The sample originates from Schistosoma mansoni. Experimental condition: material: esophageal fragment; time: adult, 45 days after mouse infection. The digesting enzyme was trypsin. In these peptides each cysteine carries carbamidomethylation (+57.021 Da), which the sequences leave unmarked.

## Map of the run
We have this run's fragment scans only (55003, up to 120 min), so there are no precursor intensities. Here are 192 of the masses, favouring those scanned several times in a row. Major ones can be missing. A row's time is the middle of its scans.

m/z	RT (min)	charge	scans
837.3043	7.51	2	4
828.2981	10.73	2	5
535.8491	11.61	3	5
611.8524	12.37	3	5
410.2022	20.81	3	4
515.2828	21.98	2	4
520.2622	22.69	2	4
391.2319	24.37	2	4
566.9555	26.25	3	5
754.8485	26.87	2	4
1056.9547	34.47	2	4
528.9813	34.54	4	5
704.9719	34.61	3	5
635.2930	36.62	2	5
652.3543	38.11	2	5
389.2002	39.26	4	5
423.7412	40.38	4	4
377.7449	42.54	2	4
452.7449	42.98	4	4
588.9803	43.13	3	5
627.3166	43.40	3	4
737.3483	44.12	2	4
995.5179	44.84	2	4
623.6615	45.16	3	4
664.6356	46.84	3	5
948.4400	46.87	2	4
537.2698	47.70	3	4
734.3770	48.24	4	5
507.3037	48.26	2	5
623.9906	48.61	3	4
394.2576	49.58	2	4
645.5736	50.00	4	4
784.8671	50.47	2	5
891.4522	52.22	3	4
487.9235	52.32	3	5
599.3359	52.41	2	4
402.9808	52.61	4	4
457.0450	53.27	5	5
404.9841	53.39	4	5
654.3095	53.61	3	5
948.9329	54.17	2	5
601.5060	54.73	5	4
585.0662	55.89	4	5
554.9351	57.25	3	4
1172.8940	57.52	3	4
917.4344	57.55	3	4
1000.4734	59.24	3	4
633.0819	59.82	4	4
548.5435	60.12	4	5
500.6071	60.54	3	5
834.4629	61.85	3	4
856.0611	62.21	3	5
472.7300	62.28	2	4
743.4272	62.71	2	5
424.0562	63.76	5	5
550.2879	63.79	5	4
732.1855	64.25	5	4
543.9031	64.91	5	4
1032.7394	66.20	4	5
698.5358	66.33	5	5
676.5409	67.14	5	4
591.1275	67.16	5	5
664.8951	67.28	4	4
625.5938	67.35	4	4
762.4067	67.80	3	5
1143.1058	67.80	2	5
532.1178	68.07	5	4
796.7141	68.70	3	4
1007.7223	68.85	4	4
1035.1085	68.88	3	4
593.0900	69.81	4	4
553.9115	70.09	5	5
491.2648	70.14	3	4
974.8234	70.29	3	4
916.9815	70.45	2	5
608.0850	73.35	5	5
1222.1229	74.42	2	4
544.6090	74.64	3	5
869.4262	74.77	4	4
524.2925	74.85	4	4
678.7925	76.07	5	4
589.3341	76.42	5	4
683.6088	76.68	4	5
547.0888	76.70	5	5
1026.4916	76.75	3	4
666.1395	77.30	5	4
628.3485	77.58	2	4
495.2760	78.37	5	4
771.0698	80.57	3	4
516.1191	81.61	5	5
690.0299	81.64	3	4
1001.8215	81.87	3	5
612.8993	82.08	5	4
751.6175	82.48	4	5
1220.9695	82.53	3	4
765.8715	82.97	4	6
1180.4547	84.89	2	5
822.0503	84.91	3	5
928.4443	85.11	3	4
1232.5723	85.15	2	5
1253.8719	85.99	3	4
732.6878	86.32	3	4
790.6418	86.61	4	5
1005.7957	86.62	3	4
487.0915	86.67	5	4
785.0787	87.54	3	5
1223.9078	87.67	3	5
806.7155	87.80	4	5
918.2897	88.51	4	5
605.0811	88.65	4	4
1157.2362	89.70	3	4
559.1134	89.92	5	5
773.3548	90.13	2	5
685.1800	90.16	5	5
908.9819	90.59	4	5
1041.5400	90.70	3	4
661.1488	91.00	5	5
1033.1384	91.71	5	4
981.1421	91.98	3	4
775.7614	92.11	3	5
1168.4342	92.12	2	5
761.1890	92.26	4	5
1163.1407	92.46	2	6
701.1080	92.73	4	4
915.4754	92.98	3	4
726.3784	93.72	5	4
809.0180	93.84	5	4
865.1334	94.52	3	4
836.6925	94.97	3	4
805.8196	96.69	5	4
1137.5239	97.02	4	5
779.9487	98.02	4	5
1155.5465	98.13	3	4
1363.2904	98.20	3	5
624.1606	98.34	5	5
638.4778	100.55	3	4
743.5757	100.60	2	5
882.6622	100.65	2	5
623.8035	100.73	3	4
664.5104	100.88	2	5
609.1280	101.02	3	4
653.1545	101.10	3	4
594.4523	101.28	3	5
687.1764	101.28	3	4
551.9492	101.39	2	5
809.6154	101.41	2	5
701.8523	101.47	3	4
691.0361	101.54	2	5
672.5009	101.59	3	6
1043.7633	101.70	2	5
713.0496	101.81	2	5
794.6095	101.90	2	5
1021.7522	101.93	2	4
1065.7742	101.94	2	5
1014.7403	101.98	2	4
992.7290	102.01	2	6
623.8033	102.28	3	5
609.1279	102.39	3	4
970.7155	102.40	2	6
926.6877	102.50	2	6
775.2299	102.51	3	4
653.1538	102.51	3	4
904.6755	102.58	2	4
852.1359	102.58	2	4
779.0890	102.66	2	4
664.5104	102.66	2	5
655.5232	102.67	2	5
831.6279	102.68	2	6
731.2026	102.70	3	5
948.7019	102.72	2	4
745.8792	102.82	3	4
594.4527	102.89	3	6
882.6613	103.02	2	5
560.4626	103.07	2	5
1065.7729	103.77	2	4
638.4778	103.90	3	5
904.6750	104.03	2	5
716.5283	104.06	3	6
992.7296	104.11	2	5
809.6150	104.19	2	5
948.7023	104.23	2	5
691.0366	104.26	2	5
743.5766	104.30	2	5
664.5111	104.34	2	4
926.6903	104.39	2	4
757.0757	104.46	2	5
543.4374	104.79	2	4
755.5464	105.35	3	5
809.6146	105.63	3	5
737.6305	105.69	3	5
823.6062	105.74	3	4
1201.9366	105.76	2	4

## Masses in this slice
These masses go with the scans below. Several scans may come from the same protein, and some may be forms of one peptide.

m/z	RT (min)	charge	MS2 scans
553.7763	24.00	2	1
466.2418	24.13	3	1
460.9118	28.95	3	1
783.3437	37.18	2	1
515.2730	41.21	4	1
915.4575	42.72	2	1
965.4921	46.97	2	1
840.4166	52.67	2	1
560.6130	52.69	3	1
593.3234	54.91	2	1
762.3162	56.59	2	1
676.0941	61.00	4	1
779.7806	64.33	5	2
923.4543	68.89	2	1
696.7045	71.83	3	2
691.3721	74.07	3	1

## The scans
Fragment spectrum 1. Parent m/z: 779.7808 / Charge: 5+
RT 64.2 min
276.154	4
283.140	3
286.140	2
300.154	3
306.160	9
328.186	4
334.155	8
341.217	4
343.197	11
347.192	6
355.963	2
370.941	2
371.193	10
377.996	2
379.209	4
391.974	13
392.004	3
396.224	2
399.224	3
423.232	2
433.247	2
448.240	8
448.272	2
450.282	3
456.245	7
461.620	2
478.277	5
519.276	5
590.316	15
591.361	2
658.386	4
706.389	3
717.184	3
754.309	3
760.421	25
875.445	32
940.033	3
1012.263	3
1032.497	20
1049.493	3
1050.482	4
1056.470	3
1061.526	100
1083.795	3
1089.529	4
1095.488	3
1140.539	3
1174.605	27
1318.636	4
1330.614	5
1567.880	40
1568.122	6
Marked peaks:
276.154 → y2
347.192 → y3
448.240 → y4
519.276 → y5
590.316 → y6
760.421 → y8
875.445 → y9
1061.526 → y10
1174.605 → y11
371.193 → b4
343.197 → y7-H2O++
286.140 → int DGL
300.154 → int ADL
328.186 → int DLV
341.217 → int LVQ
379.209 → int QIH
399.224 → int ADLV
456.245 → int DLVQ
478.277 → int VQIH
Call: AADLVQIHPQDAEAICTHQEEINHLWDGLAATAEK (prob. 90%)

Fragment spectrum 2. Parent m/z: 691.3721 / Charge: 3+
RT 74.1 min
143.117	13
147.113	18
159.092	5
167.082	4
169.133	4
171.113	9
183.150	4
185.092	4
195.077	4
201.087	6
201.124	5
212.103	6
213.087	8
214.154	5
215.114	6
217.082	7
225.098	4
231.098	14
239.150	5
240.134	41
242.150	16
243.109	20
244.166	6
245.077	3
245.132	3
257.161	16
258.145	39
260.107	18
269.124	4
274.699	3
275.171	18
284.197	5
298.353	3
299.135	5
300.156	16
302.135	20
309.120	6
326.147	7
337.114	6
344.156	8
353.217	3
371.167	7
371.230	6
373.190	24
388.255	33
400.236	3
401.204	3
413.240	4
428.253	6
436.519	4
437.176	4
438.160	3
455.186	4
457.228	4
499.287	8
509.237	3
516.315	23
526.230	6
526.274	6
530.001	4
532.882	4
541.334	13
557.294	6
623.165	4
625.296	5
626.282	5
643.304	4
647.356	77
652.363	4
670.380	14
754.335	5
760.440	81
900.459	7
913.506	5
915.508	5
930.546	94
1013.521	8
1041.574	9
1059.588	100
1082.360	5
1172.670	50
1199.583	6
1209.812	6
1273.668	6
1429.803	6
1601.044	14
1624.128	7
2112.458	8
Marked peaks:
147.113 → y1
275.171 → y2
388.255 → y3
516.315 → y4
647.356 → y5
760.440 → y6
930.546 → y8
1059.588 → y9
1172.670 → y10
1429.803 → y12
915.508 → y16++
243.109 → b3
344.156 → b4
643.304 → b7
1013.521 → b10
1199.583 → b12
257.161 → y2-H2O
258.145 → y2-NH3
371.230 → y3-NH3
499.287 → y4-NH3
913.506 → y8-NH3
1041.574 → y9-H2O
225.098 → b3-H2O
326.147 → b4-H2O
455.186 → b5-H2O
526.230 → b6-H2O
625.296 → b7-H2O
626.282 → b7-NH3
754.335 → b8-H2O
215.114 → a3
143.117 → int AV-CO
171.113 → int AV
201.087 → int EA
213.087 → int TE-H2O
214.154 → int QL-CO
231.098 → int TE
242.150 → int QL
245.132 → int IM
260.107 → int MQ
284.197 → int GII
300.156 → int EAV
302.135 → int TEA
373.190 → int IMQ
401.204 → int TEAV
413.240 → int IEGI
428.253 → int AVEK
Call: GGQTEAVEKIEGIIMQLQK (prob. 99%)

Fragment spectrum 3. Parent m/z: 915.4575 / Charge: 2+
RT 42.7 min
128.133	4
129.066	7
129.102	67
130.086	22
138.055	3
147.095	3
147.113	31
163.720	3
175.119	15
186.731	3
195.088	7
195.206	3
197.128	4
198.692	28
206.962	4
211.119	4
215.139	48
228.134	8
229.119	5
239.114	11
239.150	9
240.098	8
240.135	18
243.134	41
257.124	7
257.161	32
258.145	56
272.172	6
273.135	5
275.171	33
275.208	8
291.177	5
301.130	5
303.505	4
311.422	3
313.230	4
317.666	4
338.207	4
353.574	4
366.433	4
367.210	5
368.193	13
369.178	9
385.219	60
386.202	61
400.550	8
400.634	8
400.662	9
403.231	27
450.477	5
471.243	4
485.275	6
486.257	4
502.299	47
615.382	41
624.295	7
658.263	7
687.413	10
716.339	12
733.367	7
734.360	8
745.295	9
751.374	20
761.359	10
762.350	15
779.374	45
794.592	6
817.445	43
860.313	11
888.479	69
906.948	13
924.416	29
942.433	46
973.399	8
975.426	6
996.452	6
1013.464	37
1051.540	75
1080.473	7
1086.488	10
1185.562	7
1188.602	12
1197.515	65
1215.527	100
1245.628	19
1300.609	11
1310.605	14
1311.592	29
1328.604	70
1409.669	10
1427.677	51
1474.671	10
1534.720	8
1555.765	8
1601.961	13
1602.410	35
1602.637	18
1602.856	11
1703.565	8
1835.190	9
Marked peaks:
147.113 → y1
275.171 → y2
403.231 → y3
502.299 → y4
615.382 → y5
817.445 → y7
888.479 → y8
1051.540 → y9
1188.602 → y10
1245.628 → y11
243.134 → b2
471.243 → b4
779.374 → b7
942.433 → b8
1013.464 → b9
1215.527 → b11
1328.604 → b12
1427.677 → b13
129.102 → y1-H2O
130.086 → y1-NH3
257.161 → y2-H2O
258.145 → y2-NH3
385.219 → y3-H2O
386.202 → y3-NH3
485.275 → y4-NH3
338.207 → b3-H2O
624.295 → b6-H2O
761.359 → b7-H2O
762.350 → b7-NH3
924.416 → b8-H2O
996.452 → b9-NH3
1197.515 → b11-H2O
1310.605 → b12-H2O
1311.592 → b12-NH3
1409.669 → b13-H2O
215.139 → a2
751.374 → a7
1300.609 → a12
906.948 → precursor-NH3++
195.088 → int GH
228.134 → int VQ
229.119 → int LD
257.124 → int QQ
273.135 → int HY-CO
301.130 → int HY
Call: ELLDNGHYASDIVQQK (prob. 99%)

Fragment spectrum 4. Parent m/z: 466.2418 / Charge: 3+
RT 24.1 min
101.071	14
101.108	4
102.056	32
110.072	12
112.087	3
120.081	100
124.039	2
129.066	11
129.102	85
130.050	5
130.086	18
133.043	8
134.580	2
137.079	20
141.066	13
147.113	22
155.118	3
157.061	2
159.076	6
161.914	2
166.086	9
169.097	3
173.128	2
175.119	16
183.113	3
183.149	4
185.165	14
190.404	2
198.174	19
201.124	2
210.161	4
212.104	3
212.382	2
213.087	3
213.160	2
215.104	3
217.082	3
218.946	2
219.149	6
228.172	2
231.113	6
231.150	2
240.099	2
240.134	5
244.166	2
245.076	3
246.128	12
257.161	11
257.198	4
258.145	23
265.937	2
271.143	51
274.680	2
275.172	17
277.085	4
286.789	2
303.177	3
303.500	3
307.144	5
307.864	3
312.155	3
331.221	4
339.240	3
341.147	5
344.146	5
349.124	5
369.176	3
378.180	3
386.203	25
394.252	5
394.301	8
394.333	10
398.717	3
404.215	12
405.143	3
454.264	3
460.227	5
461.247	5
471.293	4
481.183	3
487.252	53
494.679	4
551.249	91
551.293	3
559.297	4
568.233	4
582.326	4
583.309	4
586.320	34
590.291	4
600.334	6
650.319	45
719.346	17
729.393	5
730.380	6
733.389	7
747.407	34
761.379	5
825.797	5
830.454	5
Marked peaks:
147.113 → y1
275.172 → y2
404.215 → y3
551.249 → y4
650.319 → y5
257.198 → b2
129.102 → b2++
471.293 → b4
600.334 → b5
747.407 → b6
130.086 → y1-NH3
257.161 → y2-H2O
258.145 → y2-NH3
386.203 → y3-H2O
487.252 → y4-CH4SO
586.320 → y5-CH4SO
733.389 → y6-CH4SO
339.240 → b3-NH3
454.264 → b4-NH3
582.326 → b5-H2O
583.309 → b5-NH3
729.393 → b6-H2O
730.380 → b6-NH3
101.108 → a1
215.104 → int VD
217.082 → int DE-CO
228.172 → int KV
245.076 → int DE
277.085 → int M(+15.99)E
344.146 → int VDE
405.143 → int M(+15.99)EQ
101.071 → Imm-Q
102.056 → Imm-E
120.081 → Imm-F
Call: KKVDEFVM(+15.99)EQK (prob. 99%)

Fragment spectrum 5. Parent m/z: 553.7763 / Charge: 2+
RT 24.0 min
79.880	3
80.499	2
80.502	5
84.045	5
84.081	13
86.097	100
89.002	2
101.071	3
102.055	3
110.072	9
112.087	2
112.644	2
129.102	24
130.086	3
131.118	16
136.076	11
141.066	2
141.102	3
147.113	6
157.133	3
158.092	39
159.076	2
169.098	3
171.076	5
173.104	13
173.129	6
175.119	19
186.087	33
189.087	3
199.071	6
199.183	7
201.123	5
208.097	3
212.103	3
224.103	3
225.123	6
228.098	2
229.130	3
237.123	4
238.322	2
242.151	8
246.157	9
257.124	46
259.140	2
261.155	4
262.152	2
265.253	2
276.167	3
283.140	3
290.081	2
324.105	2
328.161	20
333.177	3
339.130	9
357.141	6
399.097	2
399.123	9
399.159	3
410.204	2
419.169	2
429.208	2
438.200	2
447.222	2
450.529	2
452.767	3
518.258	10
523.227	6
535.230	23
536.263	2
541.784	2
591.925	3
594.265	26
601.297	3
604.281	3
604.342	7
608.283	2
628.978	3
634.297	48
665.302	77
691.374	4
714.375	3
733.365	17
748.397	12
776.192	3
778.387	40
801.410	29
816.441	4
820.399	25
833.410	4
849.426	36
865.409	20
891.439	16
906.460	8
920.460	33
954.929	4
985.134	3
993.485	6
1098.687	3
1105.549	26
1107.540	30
Marked peaks:
147.113 → y1
333.177 → y3
447.222 → y4
518.258 → y5
665.302 → y6
778.387 → y7
865.409 → y8
993.485 → y9
242.151 → b2
129.102 → y1-H2O
130.086 → y1-NH3
429.208 → y4-H2O
601.297 → y6-CH4SO
801.410 → y8-CH4SO
225.123 → b2-NH3
257.124 → int ANA
84.045 → Imm-Q-NH3
84.081 → Imm-K-NH3
86.097 → Imm-L/I
101.071 → Imm-Q
Call: IQSLM(+15.99)ANADK (prob. 90%)
Probably co-isolated: ESASVVCEAR/2 at m/z 554.26, with y1 175.119, y2 246.157, y4 535.230, y5 634.297, y6 733.365, y7 820.399, y8 891.439

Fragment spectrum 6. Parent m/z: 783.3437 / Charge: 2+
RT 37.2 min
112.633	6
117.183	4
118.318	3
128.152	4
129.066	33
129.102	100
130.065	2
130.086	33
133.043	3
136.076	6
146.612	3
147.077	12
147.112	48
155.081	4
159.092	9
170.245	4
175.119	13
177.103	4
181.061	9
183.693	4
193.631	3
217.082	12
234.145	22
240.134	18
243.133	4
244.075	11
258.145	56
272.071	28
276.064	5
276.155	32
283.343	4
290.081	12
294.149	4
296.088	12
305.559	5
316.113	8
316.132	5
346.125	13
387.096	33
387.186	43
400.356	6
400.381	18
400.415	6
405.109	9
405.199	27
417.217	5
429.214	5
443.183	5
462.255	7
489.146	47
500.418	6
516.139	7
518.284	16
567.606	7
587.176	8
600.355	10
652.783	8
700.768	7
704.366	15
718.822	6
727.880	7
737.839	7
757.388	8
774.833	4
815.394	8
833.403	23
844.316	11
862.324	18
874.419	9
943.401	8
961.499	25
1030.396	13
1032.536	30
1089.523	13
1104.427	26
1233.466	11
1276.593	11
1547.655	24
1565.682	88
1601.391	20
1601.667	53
Marked peaks:
147.112 → y1
276.155 → y2
405.199 → y3
518.284 → y4
704.366 → y5
833.403 → y6
961.499 → y7
1032.536 → y8
1276.593 → y10
718.822 → y11++
290.081 → b2
405.109 → b3
862.324 → b7
129.102 → y1-H2O
130.086 → y1-NH3
258.145 → y2-H2O
387.186 → y3-H2O
815.394 → y6-H2O
272.071 → b2-H2O
387.096 → b3-H2O
516.139 → b4-H2O
587.176 → b5-H2O
844.316 → b7-H2O
1030.396 → b8-H2O
774.833 → precursor-NH3++
1565.682 → precursor
243.133 → int IE
276.064 → int CD
316.113 → int DEA
316.132 → int EW
429.214 → int EWI
133.043 → Imm-C(cam)
159.092 → Imm-W
Call: ECDEAKEWIEEK (prob. 99%)

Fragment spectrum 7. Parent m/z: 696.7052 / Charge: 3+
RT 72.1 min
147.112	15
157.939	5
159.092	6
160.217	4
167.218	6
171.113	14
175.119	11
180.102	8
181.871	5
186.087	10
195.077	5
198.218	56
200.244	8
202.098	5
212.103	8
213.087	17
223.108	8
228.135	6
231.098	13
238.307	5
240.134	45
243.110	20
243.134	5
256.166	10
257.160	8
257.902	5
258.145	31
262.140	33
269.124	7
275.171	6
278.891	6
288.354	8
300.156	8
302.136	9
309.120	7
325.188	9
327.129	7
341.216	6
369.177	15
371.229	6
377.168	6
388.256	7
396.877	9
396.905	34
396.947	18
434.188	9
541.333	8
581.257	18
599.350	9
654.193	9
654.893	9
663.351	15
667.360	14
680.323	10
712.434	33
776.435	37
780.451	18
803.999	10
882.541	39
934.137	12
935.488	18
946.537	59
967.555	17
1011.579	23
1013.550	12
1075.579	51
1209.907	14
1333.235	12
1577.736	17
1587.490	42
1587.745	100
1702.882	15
Relative to scan 2, the neutral mass is about 16.00 Da heavier. Shared peaks include that scan's b3, y1, y2 and y3. Moved by the same mass: that scan's y5 to 663.351, y6 to 776.435, y8 to 946.537, y9 to 1075.579.
Marked peaks:
147.112 → y1
275.171 → y2
388.256 → y3
663.351 → y5
776.435 → y6
946.537 → y8
1075.579 → y9
243.110 → b3
257.160 → y2-H2O
258.145 → y2-NH3
371.229 → y3-NH3
599.350 → y5-CH4SO
712.434 → y6-CH4SO
882.541 → y8-CH4SO
1011.579 → y9-CH4SO
327.129 → b4-NH3
300.156 → int EAV
302.136 → int TEA
Call: GGQTEAVEKIEGIIM(+15.99)QLQK (prob. 90%)

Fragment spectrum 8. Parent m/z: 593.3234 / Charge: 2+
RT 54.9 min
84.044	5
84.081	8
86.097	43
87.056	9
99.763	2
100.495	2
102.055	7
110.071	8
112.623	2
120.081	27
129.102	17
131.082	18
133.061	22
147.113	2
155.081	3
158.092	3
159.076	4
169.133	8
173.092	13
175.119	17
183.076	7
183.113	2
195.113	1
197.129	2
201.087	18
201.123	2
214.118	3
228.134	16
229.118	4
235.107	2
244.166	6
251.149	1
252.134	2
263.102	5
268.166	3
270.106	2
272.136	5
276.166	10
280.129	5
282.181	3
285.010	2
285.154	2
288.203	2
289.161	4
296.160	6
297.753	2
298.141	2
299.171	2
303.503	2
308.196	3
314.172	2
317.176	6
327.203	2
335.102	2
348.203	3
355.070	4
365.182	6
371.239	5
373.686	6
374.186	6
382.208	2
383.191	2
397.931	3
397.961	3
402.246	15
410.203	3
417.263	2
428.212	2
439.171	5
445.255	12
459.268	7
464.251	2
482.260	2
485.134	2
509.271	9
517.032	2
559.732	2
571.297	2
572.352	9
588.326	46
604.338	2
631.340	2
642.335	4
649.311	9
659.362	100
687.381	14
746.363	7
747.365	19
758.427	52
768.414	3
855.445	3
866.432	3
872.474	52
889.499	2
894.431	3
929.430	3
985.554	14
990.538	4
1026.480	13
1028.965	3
Marked peaks:
175.119 → y1
289.161 → y2
402.246 → y3
588.326 → y4
659.362 → y5
758.427 → y6
872.474 → y7
985.554 → y8
201.087 → b2
314.172 → b3
428.212 → b4
158.092 → y1-NH3
272.136 → y2-NH3
571.297 → y4-NH3
642.335 → y5-NH3
855.445 → y7-NH3
183.076 → b2-H2O
296.160 → b3-H2O
410.203 → b4-H2O
509.271 → b5-H2O
102.055 → a1
173.092 → a2
214.118 → int NV
228.134 → int LN
285.154 → int NVA
299.171 → int ALN
327.203 → int LNV
84.044 → Imm-E-H2O
86.097 → Imm-L/I
87.056 → Imm-N
Call: EALNVAWLNR (prob. 99%)

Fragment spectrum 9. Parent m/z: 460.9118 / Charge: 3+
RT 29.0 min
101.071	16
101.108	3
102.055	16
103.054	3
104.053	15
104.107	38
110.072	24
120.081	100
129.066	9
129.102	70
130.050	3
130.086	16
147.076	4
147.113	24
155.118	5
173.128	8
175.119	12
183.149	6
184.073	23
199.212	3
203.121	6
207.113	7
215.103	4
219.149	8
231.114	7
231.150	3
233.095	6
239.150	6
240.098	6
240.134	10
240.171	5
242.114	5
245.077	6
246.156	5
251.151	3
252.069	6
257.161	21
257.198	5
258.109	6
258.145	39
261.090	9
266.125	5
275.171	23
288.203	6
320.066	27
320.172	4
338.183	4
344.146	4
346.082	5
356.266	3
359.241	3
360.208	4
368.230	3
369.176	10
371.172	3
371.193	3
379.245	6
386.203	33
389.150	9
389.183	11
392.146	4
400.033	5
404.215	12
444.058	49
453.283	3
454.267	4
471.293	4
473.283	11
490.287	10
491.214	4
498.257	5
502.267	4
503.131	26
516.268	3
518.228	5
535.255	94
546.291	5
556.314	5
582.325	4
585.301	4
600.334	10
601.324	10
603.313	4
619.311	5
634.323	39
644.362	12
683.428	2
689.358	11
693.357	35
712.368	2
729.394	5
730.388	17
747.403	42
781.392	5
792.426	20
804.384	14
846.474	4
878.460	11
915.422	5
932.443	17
Relative to scan 4, the neutral mass is about 15.99 Da lighter. The peaks in common include scan 4's b2, b2++, b4, b5, b6, y1, y2 and y3. Moved by the same mass: scan 4's y4 to 535.255, y5 to 634.323.
Marked peaks:
147.113 → y1
275.171 → y2
404.215 → y3
535.255 → y4
634.323 → y5
781.392 → y6
257.198 → b2
129.102 → b2++
356.266 → b3
471.293 → b4
600.334 → b5
747.403 → b6
846.474 → b7
130.086 → y1-NH3
257.161 → y2-H2O
258.145 → y2-NH3
386.203 → y3-H2O
518.228 → y4-NH3
240.171 → b2-NH3
453.283 → b4-H2O
454.267 → b4-NH3
582.325 → b5-H2O
729.394 → b6-H2O
101.108 → a1
203.121 → int VM-CO
215.103 → int VD
231.114 → int VM
233.095 → int ME-CO
240.098 → int EQ-H2O
245.077 → int DE
258.109 → int EQ
261.090 → int ME
344.146 → int VDE
389.150 → int MEQ
392.146 → int DEF
491.214 → int VDEF
101.071 → Imm-Q
102.055 → Imm-E
104.053 → Imm-M
120.081 → Imm-F
Call: KKVDEFVMEQK (prob. 99%)

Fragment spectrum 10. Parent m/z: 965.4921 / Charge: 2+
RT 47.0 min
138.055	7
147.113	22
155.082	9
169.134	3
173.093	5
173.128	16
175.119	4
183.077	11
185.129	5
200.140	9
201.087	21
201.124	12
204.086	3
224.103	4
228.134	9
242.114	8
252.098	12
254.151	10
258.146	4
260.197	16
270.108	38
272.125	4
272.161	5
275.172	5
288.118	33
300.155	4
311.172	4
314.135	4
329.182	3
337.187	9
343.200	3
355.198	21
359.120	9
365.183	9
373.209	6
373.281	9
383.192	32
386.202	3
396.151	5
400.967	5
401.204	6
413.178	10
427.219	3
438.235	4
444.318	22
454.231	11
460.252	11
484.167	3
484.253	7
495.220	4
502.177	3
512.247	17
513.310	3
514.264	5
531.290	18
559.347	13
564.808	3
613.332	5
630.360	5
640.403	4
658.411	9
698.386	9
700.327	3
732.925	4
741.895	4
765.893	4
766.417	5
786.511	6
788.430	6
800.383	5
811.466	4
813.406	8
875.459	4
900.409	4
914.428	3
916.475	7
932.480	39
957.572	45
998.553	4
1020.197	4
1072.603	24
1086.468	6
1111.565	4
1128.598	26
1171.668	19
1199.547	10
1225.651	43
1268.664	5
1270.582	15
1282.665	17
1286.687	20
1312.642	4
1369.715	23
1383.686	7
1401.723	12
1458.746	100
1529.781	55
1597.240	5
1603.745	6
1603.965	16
Marked peaks:
147.113 → y1
260.197 → y2
373.281 → y3
444.318 → y4
559.347 → y5
658.411 → y6
786.511 → y7
957.572 → y9
1072.603 → y10
1171.668 → y11
1286.687 → y12
1401.723 → y13
1458.746 → y14
1529.781 → y15
201.087 → b2
288.118 → b3
401.204 → b4
640.403 → y6-H2O
183.077 → b2-H2O
270.108 → b3-H2O
383.192 → b4-H2O
454.231 → b5-H2O
173.093 → a2
373.209 → a4
173.128 → int SL-CO
185.129 → int LA
201.124 → int SL
254.151 → int ASL-H2O
272.125 → int VDG
272.161 → int ASL
300.155 → int DAL
343.200 → int KVD
359.120 → int AGDD
Call: EASLAGDDVDGNKVDALIK (prob. 99%)
Probably co-isolated: NITSTNSVVVPSGGNVSGPPVGSGTVAGQQK/3 at m/z 965.83, with b2 228.134, y2 275.172, b3 329.182, y4 460.252, y5 531.290, y6 630.360, y8 788.430, y9 875.459, b9 916.475, y10 932.480, y12 1128.598, y13 1225.651, y15 1369.715

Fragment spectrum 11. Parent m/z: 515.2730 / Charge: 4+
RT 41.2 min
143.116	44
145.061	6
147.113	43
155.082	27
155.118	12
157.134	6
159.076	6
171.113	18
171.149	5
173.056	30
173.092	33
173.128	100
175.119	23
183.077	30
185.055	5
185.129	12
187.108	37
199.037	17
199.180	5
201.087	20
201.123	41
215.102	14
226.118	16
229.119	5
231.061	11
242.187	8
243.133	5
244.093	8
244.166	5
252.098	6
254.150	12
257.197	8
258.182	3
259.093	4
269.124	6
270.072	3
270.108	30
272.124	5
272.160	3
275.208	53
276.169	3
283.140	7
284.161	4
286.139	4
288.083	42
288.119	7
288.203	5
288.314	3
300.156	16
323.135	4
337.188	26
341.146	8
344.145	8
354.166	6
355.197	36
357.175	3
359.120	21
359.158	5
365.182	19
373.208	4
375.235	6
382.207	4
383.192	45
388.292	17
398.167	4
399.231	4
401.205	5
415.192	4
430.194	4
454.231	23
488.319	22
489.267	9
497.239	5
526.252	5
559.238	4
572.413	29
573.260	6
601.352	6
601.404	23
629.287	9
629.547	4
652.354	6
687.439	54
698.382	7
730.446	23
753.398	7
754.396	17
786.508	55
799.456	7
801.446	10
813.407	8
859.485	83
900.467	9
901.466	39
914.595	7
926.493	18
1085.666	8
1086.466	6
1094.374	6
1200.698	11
Compared with scan 10, the neutral mass is about 128.09 Da heavier. The peaks in common include scan 10's b2, b3, b4 and y1. Moved by the same mass: that scan's y2 to 388.292 (y3 here), y4 to 572.413 (y5 here), y5 to 687.439 (y6 here), y6 to 786.508 (y7 here), y7 to 914.595 (y8 here).
Marked peaks:
147.113 → y1
275.208 → y2
388.292 → y3
572.413 → y5
687.439 → y6
786.508 → y7
914.595 → y8
1085.666 → y10
1200.698 → y11
201.087 → b2
288.119 → b3
401.205 → b4
257.197 → y2-H2O
258.182 → y2-NH3
183.077 → b2-H2O
270.108 → b3-H2O
383.192 → b4-H2O
454.231 → b5-H2O
173.092 → a2
373.208 → a4
244.093 → int AGD
254.150 → int ASL-H2O
272.124 → int VDG
272.160 → int ASL
286.139 → int VDA
288.083 → int GDD
357.175 → int LAGD
359.120 → int AGDD
415.192 → int DGNK
Call: EASLAGDDVDGNKVDALIKK (prob. 99%)
Probably co-isolated: AVEEILVTR/2 at m/z 515.30, with b2 171.113, y1 175.119, b3 300.156, y3 375.235, y4 488.319, y5 601.404, y6 730.446, y7 859.485

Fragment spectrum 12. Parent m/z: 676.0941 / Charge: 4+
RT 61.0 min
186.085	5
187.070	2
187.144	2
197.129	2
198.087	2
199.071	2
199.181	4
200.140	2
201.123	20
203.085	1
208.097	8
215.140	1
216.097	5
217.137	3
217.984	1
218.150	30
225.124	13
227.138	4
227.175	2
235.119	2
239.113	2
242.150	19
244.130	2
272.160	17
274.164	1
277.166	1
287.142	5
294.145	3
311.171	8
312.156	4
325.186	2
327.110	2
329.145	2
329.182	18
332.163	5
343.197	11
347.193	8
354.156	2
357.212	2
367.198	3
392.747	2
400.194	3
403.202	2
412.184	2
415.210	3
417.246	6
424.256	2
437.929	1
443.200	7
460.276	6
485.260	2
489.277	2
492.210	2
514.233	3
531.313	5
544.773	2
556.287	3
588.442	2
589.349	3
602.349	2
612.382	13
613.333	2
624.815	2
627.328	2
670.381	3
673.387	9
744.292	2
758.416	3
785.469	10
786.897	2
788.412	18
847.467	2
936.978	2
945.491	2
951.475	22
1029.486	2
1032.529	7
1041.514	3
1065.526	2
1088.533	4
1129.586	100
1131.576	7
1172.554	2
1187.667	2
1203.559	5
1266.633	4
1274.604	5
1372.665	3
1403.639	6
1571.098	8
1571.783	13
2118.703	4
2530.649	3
Marked peaks:
218.150 → y2
347.193 → y3
460.276 → y4
531.313 → y5
602.349 → y6
673.387 → y7
788.412 → y8
951.475 → y9
1088.533 → y10
544.773 → y10++
1203.559 → y11
1274.604 → y12
1403.639 → y13
936.978 → y17++
242.150 → b2
329.182 → b3
200.140 → y2-H2O
201.123 → y2-NH3
225.124 → b2-NH3
311.171 → b3-H2O
312.156 → b3-NH3
424.256 → b4-H2O
329.145 → int DAAA
332.163 → int SLM
357.212 → int DKL
403.202 → int SLMA
Call: IQSLMANADKLLEADHYDAAAIEAK (prob. 99%)
Probably co-isolated: SALAIASFHPSCPVVAIMR/3 at m/z 676.36, with b3 272.160, b4 343.197, y5 589.349, y7 785.469, y9 1032.529, y10 1129.586, y14 1571.783

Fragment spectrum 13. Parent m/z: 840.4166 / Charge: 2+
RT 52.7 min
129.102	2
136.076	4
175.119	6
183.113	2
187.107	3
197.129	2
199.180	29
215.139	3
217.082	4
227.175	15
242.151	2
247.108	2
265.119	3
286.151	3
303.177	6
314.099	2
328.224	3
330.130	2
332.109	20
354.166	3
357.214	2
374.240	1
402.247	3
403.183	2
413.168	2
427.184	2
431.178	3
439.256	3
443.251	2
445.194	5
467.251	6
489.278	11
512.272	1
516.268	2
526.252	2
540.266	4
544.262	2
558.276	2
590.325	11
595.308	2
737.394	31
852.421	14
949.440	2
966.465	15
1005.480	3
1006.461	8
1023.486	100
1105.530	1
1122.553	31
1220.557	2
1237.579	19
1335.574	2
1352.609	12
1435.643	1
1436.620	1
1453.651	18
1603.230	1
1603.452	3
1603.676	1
Marked peaks:
175.119 → y1
303.177 → y2
402.247 → y3
489.278 → y4
590.325 → y5
737.394 → y6
852.421 → y7
966.465 → y8
1023.486 → y9
1122.553 → y10
1237.579 → y11
1352.609 → y12
1453.651 → y13
227.175 → b2
328.224 → b3
443.251 → b4
558.276 → b5
286.151 → y2-NH3
949.440 → y8-NH3
1005.480 → y9-H2O
1006.461 → y9-NH3
1105.530 → y10-NH3
1220.557 → y11-NH3
1335.574 → y12-NH3
1435.643 → y13-H2O
1436.620 → y13-NH3
540.266 → b5-H2O
199.180 → a2
187.107 → int SV
197.129 → int LT-H2O
215.139 → int LT
217.082 → int TD
314.099 → int TDD-H2O
330.130 → int DDV
332.109 → int TDD
431.178 → int TDDV
445.194 → int LTDD
Call: LLTDDVGNDFTSVQR (prob. 99%)

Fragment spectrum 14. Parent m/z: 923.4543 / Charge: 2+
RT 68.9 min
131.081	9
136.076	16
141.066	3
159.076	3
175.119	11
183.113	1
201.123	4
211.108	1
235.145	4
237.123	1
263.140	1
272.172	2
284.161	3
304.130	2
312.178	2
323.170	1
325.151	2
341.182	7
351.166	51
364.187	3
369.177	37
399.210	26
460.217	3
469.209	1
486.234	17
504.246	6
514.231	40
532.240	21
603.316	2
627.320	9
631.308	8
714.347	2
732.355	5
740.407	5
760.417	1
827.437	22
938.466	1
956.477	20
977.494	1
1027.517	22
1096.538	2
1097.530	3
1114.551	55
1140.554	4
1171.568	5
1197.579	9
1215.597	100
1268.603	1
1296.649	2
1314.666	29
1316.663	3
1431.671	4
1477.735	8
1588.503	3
Marked peaks:
175.119 → y1
312.178 → y2
399.210 → y3
627.320 → y5
740.407 → y6
827.437 → y7
956.477 → y8
1027.517 → y9
1114.551 → y10
1215.597 → y11
1314.666 → y12
1477.735 → y13
211.108 → b2
369.177 → b4
532.240 → b5
631.308 → b6
732.355 → b7
938.466 → y8-H2O
1096.538 → y10-H2O
1097.530 → y10-NH3
1197.579 → y11-H2O
1296.649 → y12-H2O
351.166 → b4-H2O
714.347 → b7-H2O
183.113 → a2
341.182 → a4
504.246 → a5
603.316 → a6
131.081 → int GT-CO
141.066 → int GT-H2O
159.076 → int GT
201.123 → int VT
235.145 → int YV-CO
263.140 → int YV
364.187 → int TYV
136.076 → Imm-Y
Call: (-17.03)-QVGTYVTSAESLLDSHR (prob. 99%)

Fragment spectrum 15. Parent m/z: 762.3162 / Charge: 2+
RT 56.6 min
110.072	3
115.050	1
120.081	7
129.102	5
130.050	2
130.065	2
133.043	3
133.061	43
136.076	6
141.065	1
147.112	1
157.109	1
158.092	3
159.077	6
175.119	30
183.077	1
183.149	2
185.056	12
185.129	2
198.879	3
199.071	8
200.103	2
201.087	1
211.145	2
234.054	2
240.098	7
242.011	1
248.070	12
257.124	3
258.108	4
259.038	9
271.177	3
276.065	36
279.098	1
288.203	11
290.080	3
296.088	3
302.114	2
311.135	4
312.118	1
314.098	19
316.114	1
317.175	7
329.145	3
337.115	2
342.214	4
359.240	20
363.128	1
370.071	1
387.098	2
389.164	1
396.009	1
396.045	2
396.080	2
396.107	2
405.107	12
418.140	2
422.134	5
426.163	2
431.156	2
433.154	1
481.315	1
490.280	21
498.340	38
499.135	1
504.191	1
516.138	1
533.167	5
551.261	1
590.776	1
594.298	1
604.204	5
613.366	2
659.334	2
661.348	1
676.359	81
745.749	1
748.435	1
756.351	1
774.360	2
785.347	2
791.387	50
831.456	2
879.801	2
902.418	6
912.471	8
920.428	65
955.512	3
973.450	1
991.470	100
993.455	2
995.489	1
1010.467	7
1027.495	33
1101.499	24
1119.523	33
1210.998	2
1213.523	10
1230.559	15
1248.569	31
Marked peaks:
175.119 → y1
288.203 → y2
359.240 → y3
490.280 → y4
676.359 → y5
791.387 → y6
920.428 → y7
991.470 → y8
1119.523 → y9
1248.569 → y10
276.065 → b2
405.107 → b3
533.167 → b4
604.204 → b5
157.109 → y1-H2O
158.092 → y1-NH3
271.177 → y2-NH3
342.214 → y3-NH3
659.334 → y5-NH3
774.360 → y6-NH3
902.418 → y7-H2O
973.450 → y8-H2O
551.261 → y9-H2O++
1230.559 → y10-H2O
387.098 → b3-H2O
516.138 → b4-NH3
248.070 → a2
183.077 → int AE-H2O
185.129 → int AI
200.103 → int QA
201.087 → int AE
240.098 → int EQ-H2O
258.108 → int EQ
290.080 → int CE
302.114 → int DW
311.135 → int EQA-H2O
316.114 → int AED
329.145 → int EQA
389.164 → int WMA
418.140 → int CEQ
431.156 → int EDW
433.154 → int DWM
504.191 → int DWMA
133.043 → Imm-C(cam)
Call: DCEQAEDWMAIR (prob. 99%)
Probably co-isolated: RQWNLVDDPLLR/2 at m/z 762.92, with y4 498.340, y5 613.366, b7 912.471, b8 1027.495

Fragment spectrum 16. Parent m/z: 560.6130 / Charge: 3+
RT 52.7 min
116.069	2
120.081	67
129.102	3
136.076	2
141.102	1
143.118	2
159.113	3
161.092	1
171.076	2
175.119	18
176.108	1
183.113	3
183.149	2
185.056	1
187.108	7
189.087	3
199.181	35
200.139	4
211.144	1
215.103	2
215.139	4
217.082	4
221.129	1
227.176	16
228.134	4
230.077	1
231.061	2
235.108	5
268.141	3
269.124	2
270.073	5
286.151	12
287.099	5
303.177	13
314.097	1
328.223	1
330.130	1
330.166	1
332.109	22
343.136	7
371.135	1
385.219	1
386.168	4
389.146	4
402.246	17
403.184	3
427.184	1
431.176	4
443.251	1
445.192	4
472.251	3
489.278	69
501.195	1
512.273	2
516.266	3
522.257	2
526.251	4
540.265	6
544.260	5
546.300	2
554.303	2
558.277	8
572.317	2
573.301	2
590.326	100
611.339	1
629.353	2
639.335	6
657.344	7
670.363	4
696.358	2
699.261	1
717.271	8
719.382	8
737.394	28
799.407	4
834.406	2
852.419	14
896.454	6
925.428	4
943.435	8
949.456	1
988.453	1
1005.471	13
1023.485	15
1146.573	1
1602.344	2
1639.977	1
Same neutral mass as scan 13, in a different charge state and at about the same time. The peaks in common include that scan's y1, y2, y3, y4, y5, y6, y7 and y9.
Marked peaks:
175.119 → y1
303.177 → y2
402.246 → y3
489.278 → y4
590.326 → y5
737.394 → y6
852.419 → y7
1023.485 → y9
227.176 → b2
328.223 → b3
443.251 → b4
558.277 → b5
657.344 → b6
943.435 → b9
286.151 → y2-NH3
385.219 → y3-NH3
472.251 → y4-NH3
572.317 → y5-H2O
573.301 → y5-NH3
719.382 → y6-H2O
834.406 → y7-H2O
1005.471 → y9-H2O
540.265 → b5-H2O
639.335 → b6-H2O
696.358 → b7-H2O
925.428 → b9-H2O
199.181 → a2
629.353 → a6
159.113 → int SV-CO
161.092 → int TS-CO
171.076 → int TS-H2O
187.108 → int SV
189.087 → int TS
200.139 → int VQ-CO
215.103 → int DV
215.139 → int LT
217.082 → int TD
228.134 → int VQ
230.077 → int ND
231.061 → int DD
287.099 → int GND
314.097 → int TDD-H2O
330.130 → int DDV
330.166 → int LTD
332.109 → int TDD
386.168 → int DVGN
431.176 → int TDDV
445.192 → int LTDD
120.081 → Imm-F
Call: LLTDDVGNDFTSVQR (prob. 99%)

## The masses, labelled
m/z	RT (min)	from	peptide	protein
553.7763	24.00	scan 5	IQSLM(+15.99)ANADK	Spectrin alpha chain (A0A5K4F8H0)
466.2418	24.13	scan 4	KKVDEFVM(+15.99)EQK	Spectrin alpha chain (A0A5K4F8H0)
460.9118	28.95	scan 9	KKVDEFVMEQK	Spectrin alpha chain (A0A5K4F8H0)
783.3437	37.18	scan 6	ECDEAKEWIEEK	Spectrin alpha chain (A0A5K4F8H0)
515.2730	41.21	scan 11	EASLAGDDVDGNKVDALIKK	Spectrin alpha chain (A0A5K4F8H0)
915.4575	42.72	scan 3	ELLDNGHYASDIVQQK	Spectrin alpha chain (A0A5K4F8H0)
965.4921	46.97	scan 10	EASLAGDDVDGNKVDALIK	Spectrin alpha chain (A0A5K4F8H0)
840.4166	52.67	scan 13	LLTDDVGNDFTSVQR	Spectrin alpha chain (A0A5K4F8H0)
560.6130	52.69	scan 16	LLTDDVGNDFTSVQR	Spectrin alpha chain (A0A5K4F8H0)
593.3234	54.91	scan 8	EALNVAWLNR	Spectrin alpha chain (A0A5K4F8H0)
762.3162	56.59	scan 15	DCEQAEDWMAIR	Spectrin alpha chain (A0A5K4F8H0)
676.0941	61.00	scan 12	IQSLMANADKLLEADHYDAAAIEAK	Spectrin alpha chain (A0A5K4F8H0)
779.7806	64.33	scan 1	AADLVQIHPQDAEAICTHQEEINHLWDGLAATAEK	Spectrin alpha chain (A0A5K4F8H0)
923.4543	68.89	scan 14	(-17.03)-QVGTYVTSAESLLDSHR	Spectrin alpha chain (A0A5K4F8H0)
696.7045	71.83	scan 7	GGQTEAVEKIEGIIM(+15.99)QLQK	Spectrin alpha chain (A0A5K4F8H0)
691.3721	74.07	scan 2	GGQTEAVEKIEGIIMQLQK	Spectrin alpha chain (A0A5K4F8H0)

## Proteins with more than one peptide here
- Scans 1, 2, 3, 4, 5, 6, 7, 8, 9, 10, 11, 12, 13, 14, 15 and 16: 13 peptides of Spectrin alpha chain (A0A5K4F8H0). These scans cover residues 1113-1123, 1142-1160, 1188-1199, 1203-1217, 1243-1277, 1313-1329, 1351-1366, 1375-1384, 1400-1431 and 1446-1470 of its 2413 residues.